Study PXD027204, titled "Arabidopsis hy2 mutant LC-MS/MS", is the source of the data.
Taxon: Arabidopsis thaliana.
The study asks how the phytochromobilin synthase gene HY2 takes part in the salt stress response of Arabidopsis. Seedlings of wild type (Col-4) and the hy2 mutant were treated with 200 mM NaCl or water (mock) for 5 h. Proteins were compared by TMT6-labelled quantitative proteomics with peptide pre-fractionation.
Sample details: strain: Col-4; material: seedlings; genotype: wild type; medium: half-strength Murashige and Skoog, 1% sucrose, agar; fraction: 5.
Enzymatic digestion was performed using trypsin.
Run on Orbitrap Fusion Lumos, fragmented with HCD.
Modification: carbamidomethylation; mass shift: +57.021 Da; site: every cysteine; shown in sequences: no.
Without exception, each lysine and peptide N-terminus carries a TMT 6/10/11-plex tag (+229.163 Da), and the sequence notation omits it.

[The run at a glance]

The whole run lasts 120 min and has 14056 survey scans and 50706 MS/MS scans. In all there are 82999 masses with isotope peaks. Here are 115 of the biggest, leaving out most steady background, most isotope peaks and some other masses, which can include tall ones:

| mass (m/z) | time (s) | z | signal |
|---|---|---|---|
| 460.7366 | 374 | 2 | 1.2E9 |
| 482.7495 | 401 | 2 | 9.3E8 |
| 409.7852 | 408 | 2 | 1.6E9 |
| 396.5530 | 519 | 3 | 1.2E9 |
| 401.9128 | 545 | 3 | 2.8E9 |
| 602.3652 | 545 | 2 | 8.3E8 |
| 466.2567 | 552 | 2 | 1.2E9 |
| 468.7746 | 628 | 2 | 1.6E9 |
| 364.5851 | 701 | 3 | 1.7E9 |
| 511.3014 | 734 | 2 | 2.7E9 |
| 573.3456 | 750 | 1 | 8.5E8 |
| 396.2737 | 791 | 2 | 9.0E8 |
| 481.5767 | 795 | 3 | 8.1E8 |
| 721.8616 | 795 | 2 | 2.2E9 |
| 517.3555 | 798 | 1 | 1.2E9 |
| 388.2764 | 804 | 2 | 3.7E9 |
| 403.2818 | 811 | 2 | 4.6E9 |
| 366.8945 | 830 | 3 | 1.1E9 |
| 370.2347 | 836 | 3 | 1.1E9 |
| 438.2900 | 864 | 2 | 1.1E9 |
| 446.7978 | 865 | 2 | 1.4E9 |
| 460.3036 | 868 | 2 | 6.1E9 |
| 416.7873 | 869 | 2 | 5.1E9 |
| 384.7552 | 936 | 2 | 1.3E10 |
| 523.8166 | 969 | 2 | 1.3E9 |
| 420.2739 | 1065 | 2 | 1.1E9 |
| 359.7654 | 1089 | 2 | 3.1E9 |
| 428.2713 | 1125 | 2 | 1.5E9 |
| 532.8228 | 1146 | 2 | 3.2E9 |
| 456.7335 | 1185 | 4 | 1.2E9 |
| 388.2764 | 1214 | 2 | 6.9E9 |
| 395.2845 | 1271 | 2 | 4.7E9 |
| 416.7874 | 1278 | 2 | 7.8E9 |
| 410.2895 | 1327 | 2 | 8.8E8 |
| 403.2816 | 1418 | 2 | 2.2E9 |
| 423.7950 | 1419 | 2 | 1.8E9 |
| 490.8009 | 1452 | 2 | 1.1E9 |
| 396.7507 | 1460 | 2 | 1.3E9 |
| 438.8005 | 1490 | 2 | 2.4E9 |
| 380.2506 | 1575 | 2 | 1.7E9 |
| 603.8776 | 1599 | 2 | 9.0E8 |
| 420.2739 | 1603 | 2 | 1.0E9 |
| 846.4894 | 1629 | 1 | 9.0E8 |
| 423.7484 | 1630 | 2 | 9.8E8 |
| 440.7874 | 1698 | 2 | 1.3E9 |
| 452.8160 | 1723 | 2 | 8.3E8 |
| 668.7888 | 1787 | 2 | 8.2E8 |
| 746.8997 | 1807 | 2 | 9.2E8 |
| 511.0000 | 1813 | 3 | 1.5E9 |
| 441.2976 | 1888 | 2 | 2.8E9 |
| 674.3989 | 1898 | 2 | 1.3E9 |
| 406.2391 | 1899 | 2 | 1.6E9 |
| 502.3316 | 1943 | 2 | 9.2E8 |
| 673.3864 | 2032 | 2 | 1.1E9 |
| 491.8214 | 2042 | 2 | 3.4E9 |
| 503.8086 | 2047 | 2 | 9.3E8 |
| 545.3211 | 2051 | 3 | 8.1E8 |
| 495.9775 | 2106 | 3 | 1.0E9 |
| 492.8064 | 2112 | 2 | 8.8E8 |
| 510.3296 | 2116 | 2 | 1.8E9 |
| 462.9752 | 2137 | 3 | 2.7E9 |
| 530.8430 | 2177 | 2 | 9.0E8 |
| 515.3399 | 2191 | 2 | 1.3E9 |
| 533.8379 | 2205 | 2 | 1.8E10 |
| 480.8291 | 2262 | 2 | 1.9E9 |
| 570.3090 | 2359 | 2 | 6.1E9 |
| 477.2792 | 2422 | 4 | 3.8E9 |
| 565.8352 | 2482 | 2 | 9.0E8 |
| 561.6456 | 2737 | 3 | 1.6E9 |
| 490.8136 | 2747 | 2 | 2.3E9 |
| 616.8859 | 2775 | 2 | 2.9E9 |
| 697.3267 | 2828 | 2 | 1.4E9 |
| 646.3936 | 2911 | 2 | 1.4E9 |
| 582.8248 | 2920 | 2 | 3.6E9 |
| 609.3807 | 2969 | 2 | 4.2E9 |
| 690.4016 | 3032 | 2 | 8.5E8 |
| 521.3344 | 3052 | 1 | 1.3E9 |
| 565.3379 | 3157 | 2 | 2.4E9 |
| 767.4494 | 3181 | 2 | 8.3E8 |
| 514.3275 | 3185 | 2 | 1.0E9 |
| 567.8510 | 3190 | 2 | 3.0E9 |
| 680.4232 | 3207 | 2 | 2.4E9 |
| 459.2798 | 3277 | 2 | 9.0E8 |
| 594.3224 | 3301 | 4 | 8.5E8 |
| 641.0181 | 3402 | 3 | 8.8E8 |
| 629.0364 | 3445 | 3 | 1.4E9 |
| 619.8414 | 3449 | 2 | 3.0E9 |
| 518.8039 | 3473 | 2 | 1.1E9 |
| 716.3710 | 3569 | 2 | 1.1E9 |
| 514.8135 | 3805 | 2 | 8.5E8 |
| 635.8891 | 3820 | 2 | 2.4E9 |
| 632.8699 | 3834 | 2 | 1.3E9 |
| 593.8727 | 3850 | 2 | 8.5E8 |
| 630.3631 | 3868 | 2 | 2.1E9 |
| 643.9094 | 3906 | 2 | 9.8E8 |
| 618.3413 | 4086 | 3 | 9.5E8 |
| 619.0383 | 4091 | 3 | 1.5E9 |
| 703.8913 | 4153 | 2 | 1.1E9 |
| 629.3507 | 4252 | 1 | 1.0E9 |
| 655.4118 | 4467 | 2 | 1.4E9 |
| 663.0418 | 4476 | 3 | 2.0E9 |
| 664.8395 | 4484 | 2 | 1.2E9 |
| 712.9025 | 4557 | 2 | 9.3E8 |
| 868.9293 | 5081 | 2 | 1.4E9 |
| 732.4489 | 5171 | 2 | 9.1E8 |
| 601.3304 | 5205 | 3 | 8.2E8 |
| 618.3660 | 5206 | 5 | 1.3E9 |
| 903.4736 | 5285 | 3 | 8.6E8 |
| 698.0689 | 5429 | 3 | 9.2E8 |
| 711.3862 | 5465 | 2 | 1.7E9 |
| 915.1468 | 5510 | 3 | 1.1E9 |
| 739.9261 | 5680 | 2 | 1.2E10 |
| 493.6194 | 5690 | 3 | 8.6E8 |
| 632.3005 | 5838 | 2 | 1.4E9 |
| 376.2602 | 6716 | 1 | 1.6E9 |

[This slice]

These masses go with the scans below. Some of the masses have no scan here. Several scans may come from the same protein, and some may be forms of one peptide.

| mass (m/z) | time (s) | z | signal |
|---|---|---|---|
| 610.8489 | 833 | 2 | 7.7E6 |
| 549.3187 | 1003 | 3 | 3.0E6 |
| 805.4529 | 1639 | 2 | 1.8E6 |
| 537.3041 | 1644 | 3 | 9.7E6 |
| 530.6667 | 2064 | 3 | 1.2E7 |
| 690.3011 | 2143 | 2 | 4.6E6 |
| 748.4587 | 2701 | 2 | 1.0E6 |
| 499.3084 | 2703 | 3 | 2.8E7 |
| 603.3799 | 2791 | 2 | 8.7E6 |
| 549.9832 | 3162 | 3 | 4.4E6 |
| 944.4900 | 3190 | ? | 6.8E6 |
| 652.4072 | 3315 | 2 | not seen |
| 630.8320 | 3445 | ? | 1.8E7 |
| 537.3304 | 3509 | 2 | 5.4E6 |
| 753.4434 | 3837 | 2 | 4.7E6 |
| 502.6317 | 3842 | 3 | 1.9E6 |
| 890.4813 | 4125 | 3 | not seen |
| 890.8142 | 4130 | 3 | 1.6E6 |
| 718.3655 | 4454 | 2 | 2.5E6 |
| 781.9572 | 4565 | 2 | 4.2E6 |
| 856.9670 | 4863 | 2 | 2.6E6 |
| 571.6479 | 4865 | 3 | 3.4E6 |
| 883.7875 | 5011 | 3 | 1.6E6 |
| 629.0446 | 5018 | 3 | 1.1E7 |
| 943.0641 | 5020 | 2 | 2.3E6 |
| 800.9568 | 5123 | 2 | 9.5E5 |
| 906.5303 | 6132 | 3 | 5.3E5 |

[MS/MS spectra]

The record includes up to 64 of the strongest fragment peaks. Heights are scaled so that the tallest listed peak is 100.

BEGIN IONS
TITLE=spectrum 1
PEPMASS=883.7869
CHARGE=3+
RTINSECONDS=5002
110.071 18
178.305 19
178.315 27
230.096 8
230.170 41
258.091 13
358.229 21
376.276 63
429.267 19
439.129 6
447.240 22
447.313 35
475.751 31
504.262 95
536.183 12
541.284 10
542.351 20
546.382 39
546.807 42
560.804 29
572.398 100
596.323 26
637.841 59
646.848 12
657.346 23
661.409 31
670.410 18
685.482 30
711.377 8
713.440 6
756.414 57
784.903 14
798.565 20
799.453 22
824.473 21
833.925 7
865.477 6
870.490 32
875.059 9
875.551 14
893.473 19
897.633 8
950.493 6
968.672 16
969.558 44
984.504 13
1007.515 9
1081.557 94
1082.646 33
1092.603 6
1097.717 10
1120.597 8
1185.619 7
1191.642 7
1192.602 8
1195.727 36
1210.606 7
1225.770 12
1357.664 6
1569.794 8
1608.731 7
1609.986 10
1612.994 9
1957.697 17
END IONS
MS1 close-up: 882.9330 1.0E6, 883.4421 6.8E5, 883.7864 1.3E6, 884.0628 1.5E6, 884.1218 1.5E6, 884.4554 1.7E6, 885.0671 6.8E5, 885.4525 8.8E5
Peak identities: 504.262 is b7++, 1081.557 is y7+, 376.276 is y1+, 637.841 is b10-H2O++, 756.414 is b4+, 230.170 is intact tag, 546.382 is y3+, 447.313 is y2+, 475.751 is b6++, 661.409 is y4+, 560.804 is b8++, 596.323 is b9++, 657.346 is b3+, 447.240 is b5++, 824.473 is y5+, 893.473 is b5+, 110.071 is H immonium, 784.903 is b12++, 984.504 is y6+, 258.091 is int(PC), 646.848 is b10++, 536.183 is int(PCYD), 541.284 is y7++, 1007.515 is b7+, 1120.597 is b8+, 711.377 is b11-H2O++, 230.096 is int(PC-CO), 1210.606 is y8+, 1191.642 is b9+, 1092.603 is a8+, 865.477 is a5+, 1357.664 is y9+, 950.493 is b6+, 439.129 is int(CYD)
Shortlist:
1) YTYVHGGIATFEPCYDVAK - near certain, 99%
Probably mixed in: QALQEAVILPVK [z=2] - 429.267 is b2+, 542.351 is b3+, 572.398 is y3+, 670.410 is b4+, 685.482 is y4+, 798.565 is y5+, 799.453 is b5+, 870.490 is b6+, 897.633 is y6+, 968.672 is y7+, 969.558 is b7+, 1082.646 is b8+, 1097.717 is y8+, 1195.727 is b9+, 1225.770 is y9+

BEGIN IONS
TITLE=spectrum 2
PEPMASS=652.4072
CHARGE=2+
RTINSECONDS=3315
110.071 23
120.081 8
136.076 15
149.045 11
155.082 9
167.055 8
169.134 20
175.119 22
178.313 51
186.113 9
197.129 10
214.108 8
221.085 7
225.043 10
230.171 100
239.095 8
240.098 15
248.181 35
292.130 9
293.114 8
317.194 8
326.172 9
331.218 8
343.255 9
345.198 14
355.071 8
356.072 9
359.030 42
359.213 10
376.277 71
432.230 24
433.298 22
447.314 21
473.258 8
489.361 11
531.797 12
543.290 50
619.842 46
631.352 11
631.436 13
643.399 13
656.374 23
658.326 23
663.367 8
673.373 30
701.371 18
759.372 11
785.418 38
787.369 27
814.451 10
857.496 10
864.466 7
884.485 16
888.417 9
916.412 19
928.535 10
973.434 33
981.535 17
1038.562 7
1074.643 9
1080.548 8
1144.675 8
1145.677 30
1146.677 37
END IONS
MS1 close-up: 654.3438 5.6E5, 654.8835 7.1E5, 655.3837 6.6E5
Peak identities: none
Shortlist: unknown

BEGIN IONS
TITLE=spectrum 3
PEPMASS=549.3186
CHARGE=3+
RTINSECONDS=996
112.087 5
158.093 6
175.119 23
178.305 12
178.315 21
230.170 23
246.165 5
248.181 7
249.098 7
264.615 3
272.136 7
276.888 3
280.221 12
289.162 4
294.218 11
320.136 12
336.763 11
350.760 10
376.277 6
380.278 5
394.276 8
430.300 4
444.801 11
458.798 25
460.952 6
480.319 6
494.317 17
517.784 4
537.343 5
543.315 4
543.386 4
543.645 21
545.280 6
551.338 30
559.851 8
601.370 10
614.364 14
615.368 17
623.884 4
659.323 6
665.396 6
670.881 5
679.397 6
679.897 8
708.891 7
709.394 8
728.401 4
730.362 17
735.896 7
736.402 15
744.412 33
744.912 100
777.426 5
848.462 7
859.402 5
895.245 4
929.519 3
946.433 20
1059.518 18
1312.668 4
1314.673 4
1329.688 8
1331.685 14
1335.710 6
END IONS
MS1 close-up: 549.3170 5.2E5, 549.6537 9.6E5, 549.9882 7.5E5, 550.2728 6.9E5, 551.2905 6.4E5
Peak identities: 551.338 is b6++, 458.798 is b4++, 175.119 is y1+, 230.170 is intact tag, 543.645 is precursor-NH3+++, 946.433 is y8+, 1059.518 is y9+, 494.317 is b5++, 615.368 is b7++, 730.362 is y6+, 294.218 is b1++, 350.760 is b2++, 394.276 is b3++, 679.897 is b8++ isotope, 272.136 is y2-NH3+, 679.397 is b8++, 659.323 is y5+, 545.280 is y4+, 158.093 is y1-NH3+, 859.402 is y7+, 112.087 is R-NH3 immonium, 670.881 is b8-NH3++, 289.162 is y2+, 543.315 is precursor-H2O+++
Shortlist:
1) KLSEANQQNR - near certain, 99%

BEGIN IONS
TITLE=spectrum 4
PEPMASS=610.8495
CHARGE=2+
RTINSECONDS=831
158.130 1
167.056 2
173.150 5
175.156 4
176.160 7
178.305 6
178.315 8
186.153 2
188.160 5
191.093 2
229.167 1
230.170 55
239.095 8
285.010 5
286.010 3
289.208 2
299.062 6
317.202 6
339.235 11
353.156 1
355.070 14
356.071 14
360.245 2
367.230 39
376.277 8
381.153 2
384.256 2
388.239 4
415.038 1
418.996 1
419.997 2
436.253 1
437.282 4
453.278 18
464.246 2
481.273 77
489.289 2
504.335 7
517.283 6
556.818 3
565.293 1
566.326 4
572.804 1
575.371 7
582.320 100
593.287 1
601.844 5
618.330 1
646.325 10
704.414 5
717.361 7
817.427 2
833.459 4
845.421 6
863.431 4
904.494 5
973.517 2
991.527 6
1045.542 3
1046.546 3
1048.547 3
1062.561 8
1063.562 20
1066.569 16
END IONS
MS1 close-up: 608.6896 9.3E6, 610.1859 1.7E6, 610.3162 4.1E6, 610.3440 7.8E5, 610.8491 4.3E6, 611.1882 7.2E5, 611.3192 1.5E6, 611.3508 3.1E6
Peak identities: 230.170 is intact tag, 646.325 is b4+, 376.277 is y1+, 717.361 is b5+, 575.371 is y3+, 504.335 is y2+, 517.283 is b3+, 845.421 is b6+, 317.202 is b1+, 704.414 is y4+, 904.494 is y6+, 601.844 is precursor-H2O++, 833.459 is y5+, 388.239 is b2+, 489.289 is a3+, 360.245 is a2+, 289.208 is a1+, 817.427 is a6+, 618.330 is a4+
Shortlist:
1) SAEEAQK - very likely, 90%

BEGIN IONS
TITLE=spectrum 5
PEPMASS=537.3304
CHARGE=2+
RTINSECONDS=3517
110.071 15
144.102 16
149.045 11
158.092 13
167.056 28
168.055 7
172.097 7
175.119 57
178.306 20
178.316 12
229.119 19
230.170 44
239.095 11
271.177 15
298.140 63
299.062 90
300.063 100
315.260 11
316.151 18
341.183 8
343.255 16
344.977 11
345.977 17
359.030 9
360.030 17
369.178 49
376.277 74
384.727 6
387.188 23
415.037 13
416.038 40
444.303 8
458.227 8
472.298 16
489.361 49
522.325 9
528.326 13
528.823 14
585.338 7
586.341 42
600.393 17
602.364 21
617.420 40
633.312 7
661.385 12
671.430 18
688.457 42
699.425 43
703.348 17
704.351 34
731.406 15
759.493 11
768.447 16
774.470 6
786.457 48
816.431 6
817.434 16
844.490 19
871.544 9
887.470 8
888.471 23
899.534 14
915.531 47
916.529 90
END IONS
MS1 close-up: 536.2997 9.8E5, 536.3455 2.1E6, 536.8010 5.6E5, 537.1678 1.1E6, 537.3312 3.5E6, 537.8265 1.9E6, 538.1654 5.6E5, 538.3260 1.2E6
Peak identities: 175.119 is y1+, 786.457 is b5+, 230.170 is intact tag, 699.425 is b4+, 586.341 is b3+, 602.364 is y5+, 671.430 is a4+, 343.255 is b1+, 768.447 is b5-H2O+, 472.298 is b2+, 271.177 is y2-NH3+, 731.406 is y6+, 528.823 is precursor-NH3++, 899.534 is b6+, 158.092 is y1-NH3+, 528.326 is precursor-H2O++, 315.260 is a1+, 871.544 is a6+, 444.303 is a2+, 585.338 is y5-NH3+
Shortlist:
1) LENLSLR - very likely, 90%
2) LENLSIR - long shot, 5%

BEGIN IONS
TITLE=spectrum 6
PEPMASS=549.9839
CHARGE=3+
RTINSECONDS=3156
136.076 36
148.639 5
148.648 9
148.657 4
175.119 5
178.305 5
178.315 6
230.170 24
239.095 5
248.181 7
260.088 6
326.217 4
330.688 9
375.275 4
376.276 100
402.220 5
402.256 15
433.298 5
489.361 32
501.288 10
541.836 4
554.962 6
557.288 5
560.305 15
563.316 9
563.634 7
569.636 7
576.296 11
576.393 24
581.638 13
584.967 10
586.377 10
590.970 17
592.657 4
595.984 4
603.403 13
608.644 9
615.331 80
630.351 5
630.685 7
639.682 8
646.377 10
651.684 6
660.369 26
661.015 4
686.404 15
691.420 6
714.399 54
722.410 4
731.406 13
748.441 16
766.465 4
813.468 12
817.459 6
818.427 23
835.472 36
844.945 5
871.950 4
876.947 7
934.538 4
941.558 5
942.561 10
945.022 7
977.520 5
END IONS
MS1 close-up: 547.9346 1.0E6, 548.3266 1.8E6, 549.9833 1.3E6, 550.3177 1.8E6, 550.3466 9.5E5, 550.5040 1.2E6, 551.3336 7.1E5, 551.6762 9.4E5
Peak identities: 376.276 is y1+, 615.331 is b4+, 714.399 is b5+, 835.472 is y6+, 489.361 is y2+, 230.170 is intact tag, 576.393 is y3+, 748.441 is y5+, 686.404 is a5+, 813.468 is b6+, 501.288 is b3+, 260.088 is int(SGD), 691.420 is y4+, 817.459 is y6-H2O+, 402.220 is b2+, 934.538 is y7+
Shortlist:
1) DGVNVVSGDSIK - near certain, 99%

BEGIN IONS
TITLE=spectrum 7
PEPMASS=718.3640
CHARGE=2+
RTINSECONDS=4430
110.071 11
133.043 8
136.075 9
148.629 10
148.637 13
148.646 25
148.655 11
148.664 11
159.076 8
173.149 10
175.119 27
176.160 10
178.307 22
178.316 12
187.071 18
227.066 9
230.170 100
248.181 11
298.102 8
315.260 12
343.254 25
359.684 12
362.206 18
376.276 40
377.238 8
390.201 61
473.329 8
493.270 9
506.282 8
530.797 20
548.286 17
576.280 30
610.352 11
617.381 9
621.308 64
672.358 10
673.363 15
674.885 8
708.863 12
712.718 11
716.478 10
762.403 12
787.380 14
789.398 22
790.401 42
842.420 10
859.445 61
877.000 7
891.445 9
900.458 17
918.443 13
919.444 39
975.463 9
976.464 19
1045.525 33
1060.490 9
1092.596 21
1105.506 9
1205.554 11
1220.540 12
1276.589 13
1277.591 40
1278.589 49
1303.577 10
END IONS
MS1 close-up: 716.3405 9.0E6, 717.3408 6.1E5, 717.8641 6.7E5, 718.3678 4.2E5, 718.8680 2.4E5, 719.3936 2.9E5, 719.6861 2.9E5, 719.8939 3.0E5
Peak identities: 230.170 is intact tag, 859.445 is y8+, 390.201 is b1+, 1045.525 is y9+, 576.280 is b2+, 175.119 is y1+, 362.206 is a1+, 548.286 is a2+, 900.458 is b6+, 787.380 is b5+, 708.863 is precursor-H2O++, 842.420 is y8-NH3+, 1060.490 is b7+, 133.043 is C(cam) immonium
Shortlist:
1) CWPGGLCLSR as its M+1 isotope - near certain, 99%

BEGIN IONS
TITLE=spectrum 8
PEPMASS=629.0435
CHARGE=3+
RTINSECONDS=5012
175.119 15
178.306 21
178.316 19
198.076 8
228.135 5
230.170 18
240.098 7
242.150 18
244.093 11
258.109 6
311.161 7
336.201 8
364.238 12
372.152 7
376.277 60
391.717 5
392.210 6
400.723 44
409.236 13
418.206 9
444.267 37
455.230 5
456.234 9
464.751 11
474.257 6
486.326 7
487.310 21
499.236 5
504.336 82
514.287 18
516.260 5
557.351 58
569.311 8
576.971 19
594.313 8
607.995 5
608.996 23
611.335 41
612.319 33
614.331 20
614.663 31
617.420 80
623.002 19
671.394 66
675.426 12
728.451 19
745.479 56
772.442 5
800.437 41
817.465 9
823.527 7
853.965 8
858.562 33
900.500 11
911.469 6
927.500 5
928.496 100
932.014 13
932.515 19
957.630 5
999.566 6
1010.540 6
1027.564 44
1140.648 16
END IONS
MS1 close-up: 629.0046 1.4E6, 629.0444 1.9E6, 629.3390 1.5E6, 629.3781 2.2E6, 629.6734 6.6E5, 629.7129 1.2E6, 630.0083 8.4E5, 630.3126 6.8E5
Peak identities: 928.496 is b6+, 504.336 is y2+, 617.420 is y3+, 671.394 is b4+, 376.277 is y1+, 557.351 is b3+, 745.479 is y4+, 1027.564 is b7+, 800.437 is b5+, 444.267 is b2+, 858.562 is y5+, 487.310 is y2-NH3+, 728.451 is y4-NH3+, 242.150 is int(LQ), 230.170 is intact tag, 1140.648 is b8+, 244.093 is int(NE), 900.500 is a6+, 372.152 is int(NEQ), 486.326 is y2-H2O+, 240.098 is int(EQ-H2O), 999.566 is a7+, 258.109 is int(EQ), 911.469 is b6-NH3+, 1010.540 is b7-NH3+, 957.630 is y6+, 228.135 is int(LN), 772.442 is a5+
Shortlist:
1) DVLNEQVLQLQK - near certain, 99%

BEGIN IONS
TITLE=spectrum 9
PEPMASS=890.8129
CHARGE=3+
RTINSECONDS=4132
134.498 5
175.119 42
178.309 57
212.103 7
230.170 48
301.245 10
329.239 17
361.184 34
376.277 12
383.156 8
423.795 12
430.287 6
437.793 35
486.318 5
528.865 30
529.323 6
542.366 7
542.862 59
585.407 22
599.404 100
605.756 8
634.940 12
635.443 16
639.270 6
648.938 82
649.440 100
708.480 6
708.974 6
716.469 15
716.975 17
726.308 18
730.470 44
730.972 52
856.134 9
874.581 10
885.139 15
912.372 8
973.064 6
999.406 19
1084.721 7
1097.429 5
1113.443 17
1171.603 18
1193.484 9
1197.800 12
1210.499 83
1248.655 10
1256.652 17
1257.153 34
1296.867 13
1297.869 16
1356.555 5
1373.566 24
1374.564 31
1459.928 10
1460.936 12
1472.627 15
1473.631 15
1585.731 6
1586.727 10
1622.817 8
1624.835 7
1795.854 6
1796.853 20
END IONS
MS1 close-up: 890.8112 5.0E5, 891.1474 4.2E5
Peak identities: 599.404 is b7++, 649.440 is b8++ isotope, 1210.499 is y11+, 648.938 is b8++, 542.862 is b6++, 730.972 is b9++ isotope, 230.170 is intact tag, 730.470 is b9++, 175.119 is y1+, 437.793 is b4++, 361.184 is y3+, 1374.564 is y12+ isotope, 1373.566 is y12+, 1796.853 is y16+ isotope, 999.406 is y9+, 726.308 is y6+, 1113.443 is y10+, 329.239 is b1+, 1297.869 is b8+ isotope, 1473.631 is y13+ isotope, 1472.627 is y13+, 1296.867 is b8+, 1197.800 is b7+, 1460.936 is b9+ isotope, 1459.928 is b9+, 874.581 is b4+, 301.245 is a1+, 1586.727 is y14+ isotope, 1193.484 is y11-NH3+, 912.372 is y8+, 605.756 is y11++, 212.103 is int(PN), 1084.721 is b6+, 430.287 is b2+, 639.270 is y5+, 1795.854 is y16+, 1585.731 is y14+, 486.318 is b5++
Shortlist:
1) VTSKPILVYPNSGESYDADR as its M+1 isotope - near certain, 99%

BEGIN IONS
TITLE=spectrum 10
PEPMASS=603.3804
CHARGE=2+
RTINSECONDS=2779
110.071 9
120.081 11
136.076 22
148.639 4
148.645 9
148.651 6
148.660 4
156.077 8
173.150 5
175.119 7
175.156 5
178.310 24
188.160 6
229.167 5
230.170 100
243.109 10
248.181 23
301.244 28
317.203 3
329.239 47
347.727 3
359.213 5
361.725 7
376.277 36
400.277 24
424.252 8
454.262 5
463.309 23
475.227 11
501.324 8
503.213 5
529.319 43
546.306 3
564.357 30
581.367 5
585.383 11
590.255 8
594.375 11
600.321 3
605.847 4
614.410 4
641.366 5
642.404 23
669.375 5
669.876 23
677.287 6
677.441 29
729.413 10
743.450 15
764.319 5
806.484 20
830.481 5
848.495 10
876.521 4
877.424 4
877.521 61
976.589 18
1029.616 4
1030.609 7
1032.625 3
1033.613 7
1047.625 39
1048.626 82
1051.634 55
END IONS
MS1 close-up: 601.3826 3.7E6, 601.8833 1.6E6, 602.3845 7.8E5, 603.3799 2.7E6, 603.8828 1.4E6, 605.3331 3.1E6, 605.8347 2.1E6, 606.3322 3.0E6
Peak identities: 230.170 is intact tag, 877.521 is y6+, 329.239 is b1+, 529.319 is b3+, 376.277 is y1+, 564.357 is y3+, 677.441 is y4+, 301.244 is a1+, 400.277 is b2+, 463.309 is y2+, 642.404 is b4+, 806.484 is y5+, 743.450 is b5+, 594.375 is precursor-H2O++, 501.324 is a3+, 830.481 is b6+, 614.410 is a4+
Shortlist:
1) VAELTSK - near certain, 99%

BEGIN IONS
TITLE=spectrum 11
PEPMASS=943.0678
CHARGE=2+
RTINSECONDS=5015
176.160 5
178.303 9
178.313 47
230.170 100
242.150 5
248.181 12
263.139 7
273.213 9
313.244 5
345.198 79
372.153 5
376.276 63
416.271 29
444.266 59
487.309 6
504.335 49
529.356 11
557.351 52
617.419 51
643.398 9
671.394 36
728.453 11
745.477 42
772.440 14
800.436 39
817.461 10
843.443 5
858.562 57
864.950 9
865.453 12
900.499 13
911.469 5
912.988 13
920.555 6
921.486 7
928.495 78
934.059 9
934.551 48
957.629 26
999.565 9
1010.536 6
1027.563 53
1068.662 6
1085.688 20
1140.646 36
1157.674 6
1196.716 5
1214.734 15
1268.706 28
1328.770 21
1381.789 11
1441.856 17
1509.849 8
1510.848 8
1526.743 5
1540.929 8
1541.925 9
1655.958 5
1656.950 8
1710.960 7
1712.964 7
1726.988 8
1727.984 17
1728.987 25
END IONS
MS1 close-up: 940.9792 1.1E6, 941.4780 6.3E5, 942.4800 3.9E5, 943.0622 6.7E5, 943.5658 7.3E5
Same neutral mass as scan 8, at another charge and at about the same time. The peaks in common include scan 8's b7+, b8+, y1+, y2+, y3+, y4+, y5+ and y6+.
Peak identities: 230.170 is intact tag, 345.198 is b1+, 928.495 is b6+, 376.276 is y1+, 444.266 is b2+, 858.562 is y5+, 1027.563 is b7+, 557.351 is b3+, 617.419 is y3+, 504.335 is y2+, 934.551 is precursor-NH3++, 745.477 is y4+, 800.436 is b5+, 671.394 is b4+, 1140.646 is b8+, 416.271 is a2+, 1268.706 is b9+, 957.629 is y6+, 1328.770 is y9+, 1085.688 is y7+, 1441.856 is y10+, 1214.734 is y8+, 772.440 is a5+, 900.499 is a6+, 529.356 is a3+, 1381.789 is b10+, 728.453 is y4-NH3+, 643.398 is a4+, 999.565 is a7+, 1541.925 is y11+ isotope, 934.059 is precursor-H2O++, 1510.848 is b11+ isotope, 1540.929 is y11+, 1509.849 is b11+, 1068.662 is y7-NH3+, 487.309 is y2-NH3+, 1010.536 is b7-NH3+, 911.469 is b6-NH3+, 372.153 is int(NEQ), 242.150 is int(LQ), 1196.716 is y8-H2O+
Shortlist:
1) DVLNEQVLQLQK - near certain, 99%

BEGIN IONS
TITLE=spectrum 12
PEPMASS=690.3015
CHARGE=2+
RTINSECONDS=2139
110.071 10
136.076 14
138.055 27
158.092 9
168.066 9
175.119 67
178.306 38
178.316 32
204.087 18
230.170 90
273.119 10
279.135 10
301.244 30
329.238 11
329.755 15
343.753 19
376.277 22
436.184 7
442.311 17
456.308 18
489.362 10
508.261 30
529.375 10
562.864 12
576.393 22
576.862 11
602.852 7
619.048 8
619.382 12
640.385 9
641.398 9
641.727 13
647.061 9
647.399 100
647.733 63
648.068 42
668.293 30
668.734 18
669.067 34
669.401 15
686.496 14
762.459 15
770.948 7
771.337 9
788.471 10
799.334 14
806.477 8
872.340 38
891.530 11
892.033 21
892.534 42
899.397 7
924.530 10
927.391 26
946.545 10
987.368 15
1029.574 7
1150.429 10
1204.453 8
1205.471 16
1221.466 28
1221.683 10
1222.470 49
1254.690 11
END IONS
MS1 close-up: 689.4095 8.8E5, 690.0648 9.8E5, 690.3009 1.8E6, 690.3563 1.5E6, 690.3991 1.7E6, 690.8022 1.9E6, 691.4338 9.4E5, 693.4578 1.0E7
Peak identities: 230.170 is intact tag, 175.119 is y1+, 872.340 is y6+, 668.293 is b3+, 508.261 is b2+, 927.391 is b5+, 1205.471 is b7+, 987.368 is y7+, 799.334 is b4+, 136.076 is Y immonium, 273.119 is y2-NH3+, 158.092 is y1-NH3+, 771.337 is a4+, 899.397 is a5+, 436.184 is y3-NH3+
Shortlist:
1) YDCMQYDR - near certain, 99%

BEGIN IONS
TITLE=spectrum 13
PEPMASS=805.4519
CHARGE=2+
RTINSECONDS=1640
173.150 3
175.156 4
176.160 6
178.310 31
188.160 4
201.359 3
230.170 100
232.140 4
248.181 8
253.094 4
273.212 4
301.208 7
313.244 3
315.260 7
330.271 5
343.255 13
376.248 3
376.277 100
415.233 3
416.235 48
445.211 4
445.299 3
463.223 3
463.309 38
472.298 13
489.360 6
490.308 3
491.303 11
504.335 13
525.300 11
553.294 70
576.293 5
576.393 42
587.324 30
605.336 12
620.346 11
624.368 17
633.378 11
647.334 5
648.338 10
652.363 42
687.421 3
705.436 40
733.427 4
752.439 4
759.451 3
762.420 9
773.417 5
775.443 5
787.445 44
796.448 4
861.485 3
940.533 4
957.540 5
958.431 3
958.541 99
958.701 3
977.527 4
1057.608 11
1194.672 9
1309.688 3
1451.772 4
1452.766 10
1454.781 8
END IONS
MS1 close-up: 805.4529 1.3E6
Peak identities: 230.170 is intact tag, 376.277 is y1+, 958.541 is y6+, 553.294 is b3+, 416.235 is b2+, 652.363 is b4+, 624.368 is a4+, 504.335 is y2+, 633.378 is y3+, 525.300 is a3+, 1057.608 is y7+, 762.420 is y4+, 1194.672 is y8+, 301.208 is b1+, 977.527 is b7+, 940.533 is y6-H2O+, 273.212 is a1+, 253.094 is int(DH), 796.448 is precursor-H2O++, 861.485 is y5+, 1309.688 is y9+
Shortlist:
1) ADHVPVEEQK - near certain, 99%

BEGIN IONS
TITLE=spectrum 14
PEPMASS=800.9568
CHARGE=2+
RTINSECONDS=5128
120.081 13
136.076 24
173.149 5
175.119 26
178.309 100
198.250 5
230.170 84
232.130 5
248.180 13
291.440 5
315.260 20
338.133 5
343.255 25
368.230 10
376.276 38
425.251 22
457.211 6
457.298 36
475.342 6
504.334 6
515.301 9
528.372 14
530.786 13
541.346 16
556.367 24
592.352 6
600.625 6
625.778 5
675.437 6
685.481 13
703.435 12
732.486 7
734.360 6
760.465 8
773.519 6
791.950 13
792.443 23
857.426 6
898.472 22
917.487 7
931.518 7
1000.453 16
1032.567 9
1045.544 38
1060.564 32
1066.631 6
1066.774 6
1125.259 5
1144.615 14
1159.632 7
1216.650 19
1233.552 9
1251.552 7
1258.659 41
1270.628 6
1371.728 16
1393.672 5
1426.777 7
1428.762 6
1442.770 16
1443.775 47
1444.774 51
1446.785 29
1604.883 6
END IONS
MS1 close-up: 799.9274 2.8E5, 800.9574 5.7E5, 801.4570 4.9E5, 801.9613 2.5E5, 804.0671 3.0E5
Peak identities: 230.170 is intact tag, 1258.659 is y12+, 1045.544 is y10+, 457.298 is b2+, 1060.564 is b8+, 175.119 is y1+, 343.255 is b1+, 556.367 is b3+, 792.443 is precursor-NH3++, 898.472 is y9+, 425.251 is y4-NH3+, 315.260 is a1+, 1216.650 is b10+, 541.346 is y5+, 528.372 is a3+, 1144.615 is y11+, 791.950 is precursor-H2O++, 120.081 is F immonium, 703.435 is b4+, 368.230 is y3-NH3+, 1032.567 is a8+, 760.465 is b5+, 931.518 is b7+, 1159.632 is b9+, 1426.777 is b12+, 675.437 is a4+
Shortlist:
1) LNVFGGNEVGPLR - near certain, 99%

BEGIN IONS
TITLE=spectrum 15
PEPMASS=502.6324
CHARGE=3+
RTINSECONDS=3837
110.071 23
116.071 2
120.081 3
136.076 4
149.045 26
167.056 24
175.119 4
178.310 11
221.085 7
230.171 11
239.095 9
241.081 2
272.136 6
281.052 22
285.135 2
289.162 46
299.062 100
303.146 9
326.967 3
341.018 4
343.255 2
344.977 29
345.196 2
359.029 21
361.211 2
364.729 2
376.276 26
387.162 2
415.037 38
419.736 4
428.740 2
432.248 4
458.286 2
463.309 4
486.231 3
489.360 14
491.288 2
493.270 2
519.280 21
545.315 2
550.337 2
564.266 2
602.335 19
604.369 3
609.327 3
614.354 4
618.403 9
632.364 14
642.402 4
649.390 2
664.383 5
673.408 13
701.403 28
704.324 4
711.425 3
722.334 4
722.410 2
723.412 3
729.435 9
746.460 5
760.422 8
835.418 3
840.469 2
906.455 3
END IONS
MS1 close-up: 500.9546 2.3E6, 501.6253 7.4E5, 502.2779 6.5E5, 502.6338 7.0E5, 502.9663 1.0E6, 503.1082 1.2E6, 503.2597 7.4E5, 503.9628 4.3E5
Peak identities: 376.276 is y1+, 519.280 is b3+, 489.360 is y2+, 632.364 is b4+, 230.171 is intact tag, 729.435 is y4-NH3+, 618.403 is y3+, 760.422 is b5+, 746.460 is y4+, 432.248 is b2+, 614.354 is b4-H2O+, 604.369 is a4+, 364.729 is y4-H2O++, 491.288 is a3+, 361.211 is b1+
Shortlist:
1) MASLQQEIK - near certain, 99%

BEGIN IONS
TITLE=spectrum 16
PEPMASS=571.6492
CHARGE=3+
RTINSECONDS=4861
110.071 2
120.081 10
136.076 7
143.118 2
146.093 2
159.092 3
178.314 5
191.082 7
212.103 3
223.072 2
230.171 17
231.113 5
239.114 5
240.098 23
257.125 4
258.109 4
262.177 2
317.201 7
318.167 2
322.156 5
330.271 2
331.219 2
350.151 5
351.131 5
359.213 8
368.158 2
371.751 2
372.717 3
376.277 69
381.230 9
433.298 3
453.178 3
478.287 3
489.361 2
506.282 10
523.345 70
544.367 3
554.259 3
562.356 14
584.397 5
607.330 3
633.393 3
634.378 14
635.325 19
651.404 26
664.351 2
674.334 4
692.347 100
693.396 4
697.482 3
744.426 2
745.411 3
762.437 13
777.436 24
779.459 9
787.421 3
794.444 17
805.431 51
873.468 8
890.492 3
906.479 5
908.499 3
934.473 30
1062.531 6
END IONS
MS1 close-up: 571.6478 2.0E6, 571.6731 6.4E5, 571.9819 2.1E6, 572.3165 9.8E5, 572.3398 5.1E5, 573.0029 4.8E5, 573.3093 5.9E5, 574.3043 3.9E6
Peak identities: 692.347 is b4+, 523.345 is y2+, 376.277 is y1+, 805.431 is b5+, 934.473 is b6+, 651.404 is y3+, 777.436 is a5+, 240.098 is int(EQ-H2O), 635.325 is b3+, 230.171 is intact tag, 634.378 is y3-NH3+, 762.437 is y4-NH3+, 506.282 is b2+, 120.081 is F immonium, 779.459 is y4+, 359.213 is b1+, 1062.531 is b7+, 906.479 is a6+, 258.109 is int(EQ), 674.334 is b4-H2O+, 257.125 is int(QQ), 633.393 is y3-H2O+, 607.330 is a3+, 478.287 is a2+, 890.492 is y5-H2O+, 908.499 is y5+, 787.421 is b5-H2O+, 331.219 is a1+, 664.351 is a4+, 262.177 is y2++
Shortlist:
1) EFEGIEQQFK - near certain, 99%

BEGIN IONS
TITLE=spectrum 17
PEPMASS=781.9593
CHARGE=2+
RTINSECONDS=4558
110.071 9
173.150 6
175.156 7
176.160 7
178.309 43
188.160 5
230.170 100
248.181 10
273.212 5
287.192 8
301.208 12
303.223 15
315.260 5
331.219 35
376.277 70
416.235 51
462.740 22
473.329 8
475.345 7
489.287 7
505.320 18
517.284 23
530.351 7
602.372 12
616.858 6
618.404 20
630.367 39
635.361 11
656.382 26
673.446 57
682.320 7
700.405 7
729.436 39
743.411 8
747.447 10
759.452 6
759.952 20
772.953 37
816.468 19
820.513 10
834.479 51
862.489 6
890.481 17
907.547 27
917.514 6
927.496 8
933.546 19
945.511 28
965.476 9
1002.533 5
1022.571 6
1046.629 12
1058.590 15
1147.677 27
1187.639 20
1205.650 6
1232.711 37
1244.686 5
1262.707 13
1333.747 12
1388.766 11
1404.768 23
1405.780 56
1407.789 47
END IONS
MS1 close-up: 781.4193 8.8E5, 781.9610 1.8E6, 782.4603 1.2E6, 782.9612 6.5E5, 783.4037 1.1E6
Peak identities: 230.170 is intact tag, 376.277 is y1+, 416.235 is b2+, 834.479 is y5+, 729.436 is b5+, 630.367 is b4+, 772.953 is precursor-H2O++, 945.511 is b7+, 1147.677 is y8+, 517.284 is b3+, 1187.639 is b9+, 618.404 is y3+, 816.468 is b6+, 933.546 is y6+, 505.320 is y2+, 1058.590 is b8+, 1262.707 is y9+, 1046.629 is y7+, 301.208 is b1+, 602.372 is a4+, 747.447 is y4+, 927.496 is b7-H2O+, 489.287 is a3+, 917.514 is a7+, 273.212 is a1+, 1244.686 is y9-H2O+
Shortlist:
1) ADTLVSEIEK - near certain, 99%
Probably mixed in: TPLDSFPTVK [z=2] - 475.345 is y2+, 656.382 is b4+, 673.446 is y4+, 743.411 is b5+, 820.513 is y5+, 890.481 is b6+, 907.547 is y6+, 1022.571 is y7+, 1232.711 is y9+

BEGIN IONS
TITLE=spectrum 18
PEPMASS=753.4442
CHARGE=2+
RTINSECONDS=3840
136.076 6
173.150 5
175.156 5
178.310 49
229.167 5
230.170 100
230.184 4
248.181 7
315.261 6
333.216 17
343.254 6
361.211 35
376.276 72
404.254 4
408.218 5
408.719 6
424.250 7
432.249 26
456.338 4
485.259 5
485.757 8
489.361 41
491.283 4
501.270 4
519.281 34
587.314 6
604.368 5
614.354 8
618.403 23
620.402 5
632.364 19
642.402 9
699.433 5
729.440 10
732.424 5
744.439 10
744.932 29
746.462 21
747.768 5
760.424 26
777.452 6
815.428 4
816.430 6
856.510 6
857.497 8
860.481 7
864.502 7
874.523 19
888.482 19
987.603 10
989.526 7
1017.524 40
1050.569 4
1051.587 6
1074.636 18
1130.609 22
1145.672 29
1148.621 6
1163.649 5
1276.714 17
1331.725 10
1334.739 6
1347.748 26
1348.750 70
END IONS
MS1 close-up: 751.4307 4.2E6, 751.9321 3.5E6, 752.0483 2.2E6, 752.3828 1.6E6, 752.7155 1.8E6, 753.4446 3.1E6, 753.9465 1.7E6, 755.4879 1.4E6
Same neutral mass as scan 15, in a different charge state and at about the same time. Recurring here: that scan's b2+, b3+, b4+, b5+, y1+, y2+, y3+ and y4+.
Peak identities: 230.170 is intact tag, 376.276 is y1+, 489.361 is y2+, 1017.524 is b7+, 361.211 is b1+, 519.281 is b3+, 744.932 is precursor-NH3++, 1145.672 is y8+, 432.249 is b2+, 760.424 is b5+, 618.403 is y3+, 1130.609 is b8+, 746.462 is y4+, 874.523 is y5+, 632.364 is b4+, 888.482 is b6+, 1074.636 is y7+, 333.216 is a1+, 729.440 is y4-NH3+, 744.439 is precursor-H2O++, 987.603 is y6+, 857.497 is y5-NH3+, 614.354 is b4-H2O+, 989.526 is a7+, 856.510 is y5-H2O+, 732.424 is a5+, 604.368 is a4+, 501.270 is b3-H2O+, 404.254 is a2+, 491.283 is a3+
Shortlist:
1) MASLQQEIK - near certain, 99%

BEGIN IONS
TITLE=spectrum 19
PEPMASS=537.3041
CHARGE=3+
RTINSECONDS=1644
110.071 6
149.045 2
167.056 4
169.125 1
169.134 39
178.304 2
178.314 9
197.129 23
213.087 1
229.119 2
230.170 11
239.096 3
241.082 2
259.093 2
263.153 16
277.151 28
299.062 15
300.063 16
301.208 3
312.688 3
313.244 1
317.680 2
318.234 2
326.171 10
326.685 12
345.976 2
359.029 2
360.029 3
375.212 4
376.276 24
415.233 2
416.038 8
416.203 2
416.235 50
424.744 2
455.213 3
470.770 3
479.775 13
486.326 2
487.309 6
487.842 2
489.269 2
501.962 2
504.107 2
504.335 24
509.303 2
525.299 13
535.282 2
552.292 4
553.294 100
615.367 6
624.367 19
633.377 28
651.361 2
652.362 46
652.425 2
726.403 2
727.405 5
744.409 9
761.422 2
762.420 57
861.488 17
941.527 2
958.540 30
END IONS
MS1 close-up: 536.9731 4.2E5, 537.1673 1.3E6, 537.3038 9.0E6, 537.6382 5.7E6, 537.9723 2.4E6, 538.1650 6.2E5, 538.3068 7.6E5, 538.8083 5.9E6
The same neutral mass as scan 13, in a different charge state and at about the same time. Shared peaks include that scan's b3+, b4+, y1+, y2+, y3+, y4+, y5+ and y6+.
Peak identities: 553.294 is b3+, 762.420 is y4+, 416.235 is b2+, 652.362 is b4+, 169.134 is int(VP-CO), 958.540 is y6+, 277.151 is b3++, 633.377 is y3+, 376.276 is y1+, 504.335 is y2+, 197.129 is int(VP), 624.367 is a4+, 861.488 is y5+, 525.299 is a3+, 479.775 is y6++, 326.685 is b4++, 230.170 is intact tag, 326.171 is int(PVE), 744.409 is y4-H2O+, 615.367 is y3-H2O+, 487.309 is y2-NH3+, 110.071 is H immonium, 375.212 is b5++, 301.208 is b1+, 455.213 is int(PVEE), 470.770 is y6-H2O++, 535.282 is b3-H2O+, 229.119 is int(VE), 424.744 is b6++, 259.093 is int(EE), 241.082 is int(EE-H2O), 489.269 is b7++, 486.326 is y2-H2O+, 317.680 is b4-H2O++
Shortlist:
1) ADHVPVEEQK - near certain, 99%

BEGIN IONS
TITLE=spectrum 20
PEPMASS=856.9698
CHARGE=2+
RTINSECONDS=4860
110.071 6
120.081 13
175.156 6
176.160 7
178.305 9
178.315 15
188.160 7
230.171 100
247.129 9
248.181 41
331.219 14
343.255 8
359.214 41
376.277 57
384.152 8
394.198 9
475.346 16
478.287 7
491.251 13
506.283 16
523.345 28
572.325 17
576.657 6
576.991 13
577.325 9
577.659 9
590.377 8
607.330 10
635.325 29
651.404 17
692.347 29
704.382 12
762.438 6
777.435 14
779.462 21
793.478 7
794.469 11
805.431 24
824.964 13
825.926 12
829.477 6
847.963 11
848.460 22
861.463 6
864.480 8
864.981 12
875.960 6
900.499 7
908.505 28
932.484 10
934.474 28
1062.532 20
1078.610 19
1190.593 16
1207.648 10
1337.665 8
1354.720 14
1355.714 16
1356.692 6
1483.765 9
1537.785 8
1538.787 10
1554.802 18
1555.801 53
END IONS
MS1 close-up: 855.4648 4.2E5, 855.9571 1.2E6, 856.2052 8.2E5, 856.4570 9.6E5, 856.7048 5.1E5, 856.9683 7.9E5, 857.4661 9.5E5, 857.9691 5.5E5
The same neutral mass as scan 16, at another charge and at about the same time. Recurring here: scan 16's b5+, b6+, b7+, y1+, y2+, y3+, y4+ and y5+.
Peak identities: 230.171 is intact tag, 376.277 is y1+, 359.214 is b1+, 692.347 is b4+, 635.325 is b3+, 908.505 is y5+, 523.345 is y2+, 934.474 is b6+, 805.431 is b5+, 848.460 is precursor-NH3++, 779.462 is y4+, 1062.532 is b7+, 1078.610 is y7+, 651.404 is y3+, 1190.593 is b8+, 506.283 is b2+, 1355.714 is y9+ isotope, 777.435 is a5+, 331.219 is a1+, 1354.720 is y9+, 120.081 is F immonium, 847.963 is precursor-H2O++, 1207.648 is y8+, 607.330 is a3+, 1337.665 is b9+, 478.287 is a2+, 762.438 is y4-NH3+
Shortlist:
1) EFEGIEQQFK - near certain, 99%

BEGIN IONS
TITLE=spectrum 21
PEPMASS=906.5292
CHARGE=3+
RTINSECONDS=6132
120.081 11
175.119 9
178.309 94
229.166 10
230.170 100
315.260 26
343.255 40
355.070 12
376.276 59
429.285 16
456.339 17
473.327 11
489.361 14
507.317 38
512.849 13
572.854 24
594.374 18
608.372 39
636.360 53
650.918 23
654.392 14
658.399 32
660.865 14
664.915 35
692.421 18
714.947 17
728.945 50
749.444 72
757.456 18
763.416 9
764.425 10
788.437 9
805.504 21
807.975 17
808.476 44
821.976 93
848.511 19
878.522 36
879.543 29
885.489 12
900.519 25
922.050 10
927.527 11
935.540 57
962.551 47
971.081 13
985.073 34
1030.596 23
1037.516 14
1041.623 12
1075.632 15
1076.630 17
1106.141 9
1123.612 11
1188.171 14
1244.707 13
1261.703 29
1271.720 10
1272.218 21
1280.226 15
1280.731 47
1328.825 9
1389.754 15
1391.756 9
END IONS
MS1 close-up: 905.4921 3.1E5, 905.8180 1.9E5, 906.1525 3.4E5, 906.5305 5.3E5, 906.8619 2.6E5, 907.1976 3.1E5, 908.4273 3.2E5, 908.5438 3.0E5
Peak identities: 230.170 is intact tag, 821.976 is b11++, 749.444 is y4+, 376.276 is y1+, 935.540 is b13++, 636.360 is y3+, 728.945 is b9++, 962.551 is y6+, 343.255 is b1+, 608.372 is b7++, 507.317 is y2+, 878.522 is b12++, 664.915 is b8++, 985.073 is b14++, 658.399 is b4+, 1261.703 is y9+, 315.260 is a1+, 900.519 is precursor-H2O+++, 572.854 is b6++, 1030.596 is y14++, 848.511 is y5+, 757.456 is b10++, 1076.630 is y7+ isotope, 456.339 is b2+, 1075.632 is y7+, 1389.754 is y10+, 1188.171 is y17++, 1041.623 is b15++, 1328.825 is b8+, 1106.141 is b16++
Shortlist:
1) ILSDKEALQGEINVLEMK - near certain, 99%

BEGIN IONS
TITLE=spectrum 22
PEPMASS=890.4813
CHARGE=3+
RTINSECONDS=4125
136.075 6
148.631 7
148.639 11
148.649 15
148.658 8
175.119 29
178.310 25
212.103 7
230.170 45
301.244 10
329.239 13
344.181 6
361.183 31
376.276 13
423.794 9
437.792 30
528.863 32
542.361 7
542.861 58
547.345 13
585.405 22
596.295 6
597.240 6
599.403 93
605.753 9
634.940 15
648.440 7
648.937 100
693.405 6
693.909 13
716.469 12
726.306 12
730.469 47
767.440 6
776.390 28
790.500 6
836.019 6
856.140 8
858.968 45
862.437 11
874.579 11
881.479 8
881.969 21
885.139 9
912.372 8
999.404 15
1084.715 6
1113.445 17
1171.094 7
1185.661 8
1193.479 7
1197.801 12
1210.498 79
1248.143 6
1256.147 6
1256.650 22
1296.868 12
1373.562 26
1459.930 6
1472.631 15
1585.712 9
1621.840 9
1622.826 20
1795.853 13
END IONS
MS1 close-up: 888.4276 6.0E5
Peak identities: 648.937 is b8++, 599.403 is b7++, 1210.498 is y11+, 542.861 is b6++, 730.469 is b9++, 230.170 is intact tag, 361.183 is y3+, 437.792 is b4++, 175.119 is y1+, 1373.562 is y12+, 1113.445 is y10+, 999.404 is y9+, 1472.631 is y13+, 329.239 is b1+, 1795.853 is y16+, 1197.801 is b7+, 1296.868 is b8+, 726.306 is y6+, 874.579 is b4+, 301.244 is a1+, 1585.712 is y14+, 605.753 is y11++, 912.372 is y8+, 1193.479 is y11-NH3+, 1171.094 is y19++, 212.103 is int(PN), 597.240 is y11-NH3++, 1459.930 is b9+, 136.075 is Y immonium, 1084.715 is b6+, 836.019 is b11++
Shortlist:
1) VTSKPILVYPNSGESYDADR - near certain, 99%

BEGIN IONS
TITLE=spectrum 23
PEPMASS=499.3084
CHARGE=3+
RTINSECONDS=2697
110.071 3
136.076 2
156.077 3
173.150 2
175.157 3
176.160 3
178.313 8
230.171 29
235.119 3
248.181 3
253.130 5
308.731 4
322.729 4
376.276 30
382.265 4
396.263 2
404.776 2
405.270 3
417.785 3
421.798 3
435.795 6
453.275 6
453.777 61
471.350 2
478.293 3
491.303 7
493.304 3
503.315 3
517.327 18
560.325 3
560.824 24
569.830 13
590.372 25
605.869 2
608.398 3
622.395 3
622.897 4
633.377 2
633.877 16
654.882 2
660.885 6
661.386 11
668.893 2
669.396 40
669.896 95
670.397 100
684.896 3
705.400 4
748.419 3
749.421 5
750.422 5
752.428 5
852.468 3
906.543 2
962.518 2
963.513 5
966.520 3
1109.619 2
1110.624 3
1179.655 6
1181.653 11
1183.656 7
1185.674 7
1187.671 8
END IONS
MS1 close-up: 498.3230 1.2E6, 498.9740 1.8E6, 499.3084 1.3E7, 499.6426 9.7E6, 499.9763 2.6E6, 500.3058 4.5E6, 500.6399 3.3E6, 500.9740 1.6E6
Peak identities: 453.777 is b4++, 376.276 is y1+, 230.171 is intact tag, 590.372 is y3+, 560.824 is b6++, 491.303 is y2+, 705.400 is y4+, 322.729 is b2++, 852.468 is y5+, 503.315 is b5++, 493.304 is precursor-H2O+++, 906.543 is b4+, 396.263 is b3++
Shortlist:
1) GKFDVDK - near certain, 99%

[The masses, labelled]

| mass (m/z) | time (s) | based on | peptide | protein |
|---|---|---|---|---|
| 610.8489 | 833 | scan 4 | SAEEAQK | WIT1/2 N-terminal helical bundle domain-containing protein (A0A178VW20) |
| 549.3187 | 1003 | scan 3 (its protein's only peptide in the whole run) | KLSEANQQNR | PTST (rests on one peptide) |
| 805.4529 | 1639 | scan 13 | ADHVPVEEQK | WIT1/2 N-terminal helical bundle domain-containing protein (A0A178VW20) |
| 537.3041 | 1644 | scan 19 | ADHVPVEEQK | WIT1/2 N-terminal helical bundle domain-containing protein (A0A178VW20) |
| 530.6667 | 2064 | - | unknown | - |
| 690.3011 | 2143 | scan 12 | YDCMQYDR | SS4 |
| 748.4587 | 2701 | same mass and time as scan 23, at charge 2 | GKFDVDK | OEP24A |
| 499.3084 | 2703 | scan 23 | GKFDVDK | OEP24A |
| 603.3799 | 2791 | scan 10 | VAELTSK | WIT1/2 N-terminal helical bundle domain-containing protein (A0A178VW20) |
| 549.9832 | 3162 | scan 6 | DGVNVVSGDSIK | HMT-2 |
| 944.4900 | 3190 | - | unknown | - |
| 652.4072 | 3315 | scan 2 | unknown | - |
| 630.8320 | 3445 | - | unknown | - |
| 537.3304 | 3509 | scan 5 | LENLSLR | SS4 (or a close relative) |
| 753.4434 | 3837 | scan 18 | MASLQQEIK | WIT1/2 N-terminal helical bundle domain-containing protein (A0A178VW20) |
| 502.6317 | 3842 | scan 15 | MASLQQEIK | WIT1/2 N-terminal helical bundle domain-containing protein (A0A178VW20) |
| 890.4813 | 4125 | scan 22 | VTSKPILVYPNSGESYDADR | HMT-2 |
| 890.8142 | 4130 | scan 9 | VTSKPILVYPNSGESYDADR as its M+1 isotope | HMT-2 |
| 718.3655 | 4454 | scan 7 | CWPGGLCLSR as its M+1 isotope | At1g09160 (or a close relative) |
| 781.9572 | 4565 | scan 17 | ADTLVSEIEK | WIT1/2 N-terminal helical bundle domain-containing protein (A0A178VW20) |
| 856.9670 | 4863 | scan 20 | EFEGIEQQFK | SS4 |
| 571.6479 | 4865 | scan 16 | EFEGIEQQFK | SS4 |
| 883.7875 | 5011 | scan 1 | YTYVHGGIATFEPCYDVAK | OEP24A |
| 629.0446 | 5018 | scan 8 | DVLNEQVLQLQK | WIT1/2 N-terminal helical bundle domain-containing protein (A0A178VW20) |
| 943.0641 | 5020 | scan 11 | DVLNEQVLQLQK | WIT1/2 N-terminal helical bundle domain-containing protein (A0A178VW20) |
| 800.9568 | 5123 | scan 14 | LNVFGGNEVGPLR | At1g09160 |
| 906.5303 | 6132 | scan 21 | ILSDKEALQGEINVLEMK | SS4 |

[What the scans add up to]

- Scans 1 and 23: 2 peptides of Outer envelope pore protein 24A, chloroplastic (OEP24A, Q1H5C9). These scans cover residues 8-14 and 126-144 of its 213 residues.
- Scans 4, 8, 10, 11, 13, 15, 17, 18 and 19: 6 peptides of WIT1/2 N-terminal helical bundle domain-containing protein (AXX17_At2g28560, A0A178VW20). These scans cover residues 65-74, 210-216, 256-264, 1110-1119, 1162-1168 and 1180-1191 of its 1333 residues.
- Scans 5, 12, 16, 20 and 21: 4 peptides of Probable starch synthase 4, chloroplastic/amyloplastic (SS4, Q0WVX5). These scans cover residues 216-233, 287-293, 585-592 and 887-896 of its 1040 residues. 1 of the peptides could also come from a close relative.
- Scans 6, 9 and 22: 2 peptides of Homocysteine S-methyltransferase 2 (HMT-2, Q9M1W4). These scans cover residues 215-226 and 261-280 of its 333 residues.
- Scans 7 and 14: 2 peptides of Probable protein phosphatase 2C 5 (At1g09160, O80492). These scans cover residues 193-215 of its 428 residues. 1 of the peptides could also come from a close relative.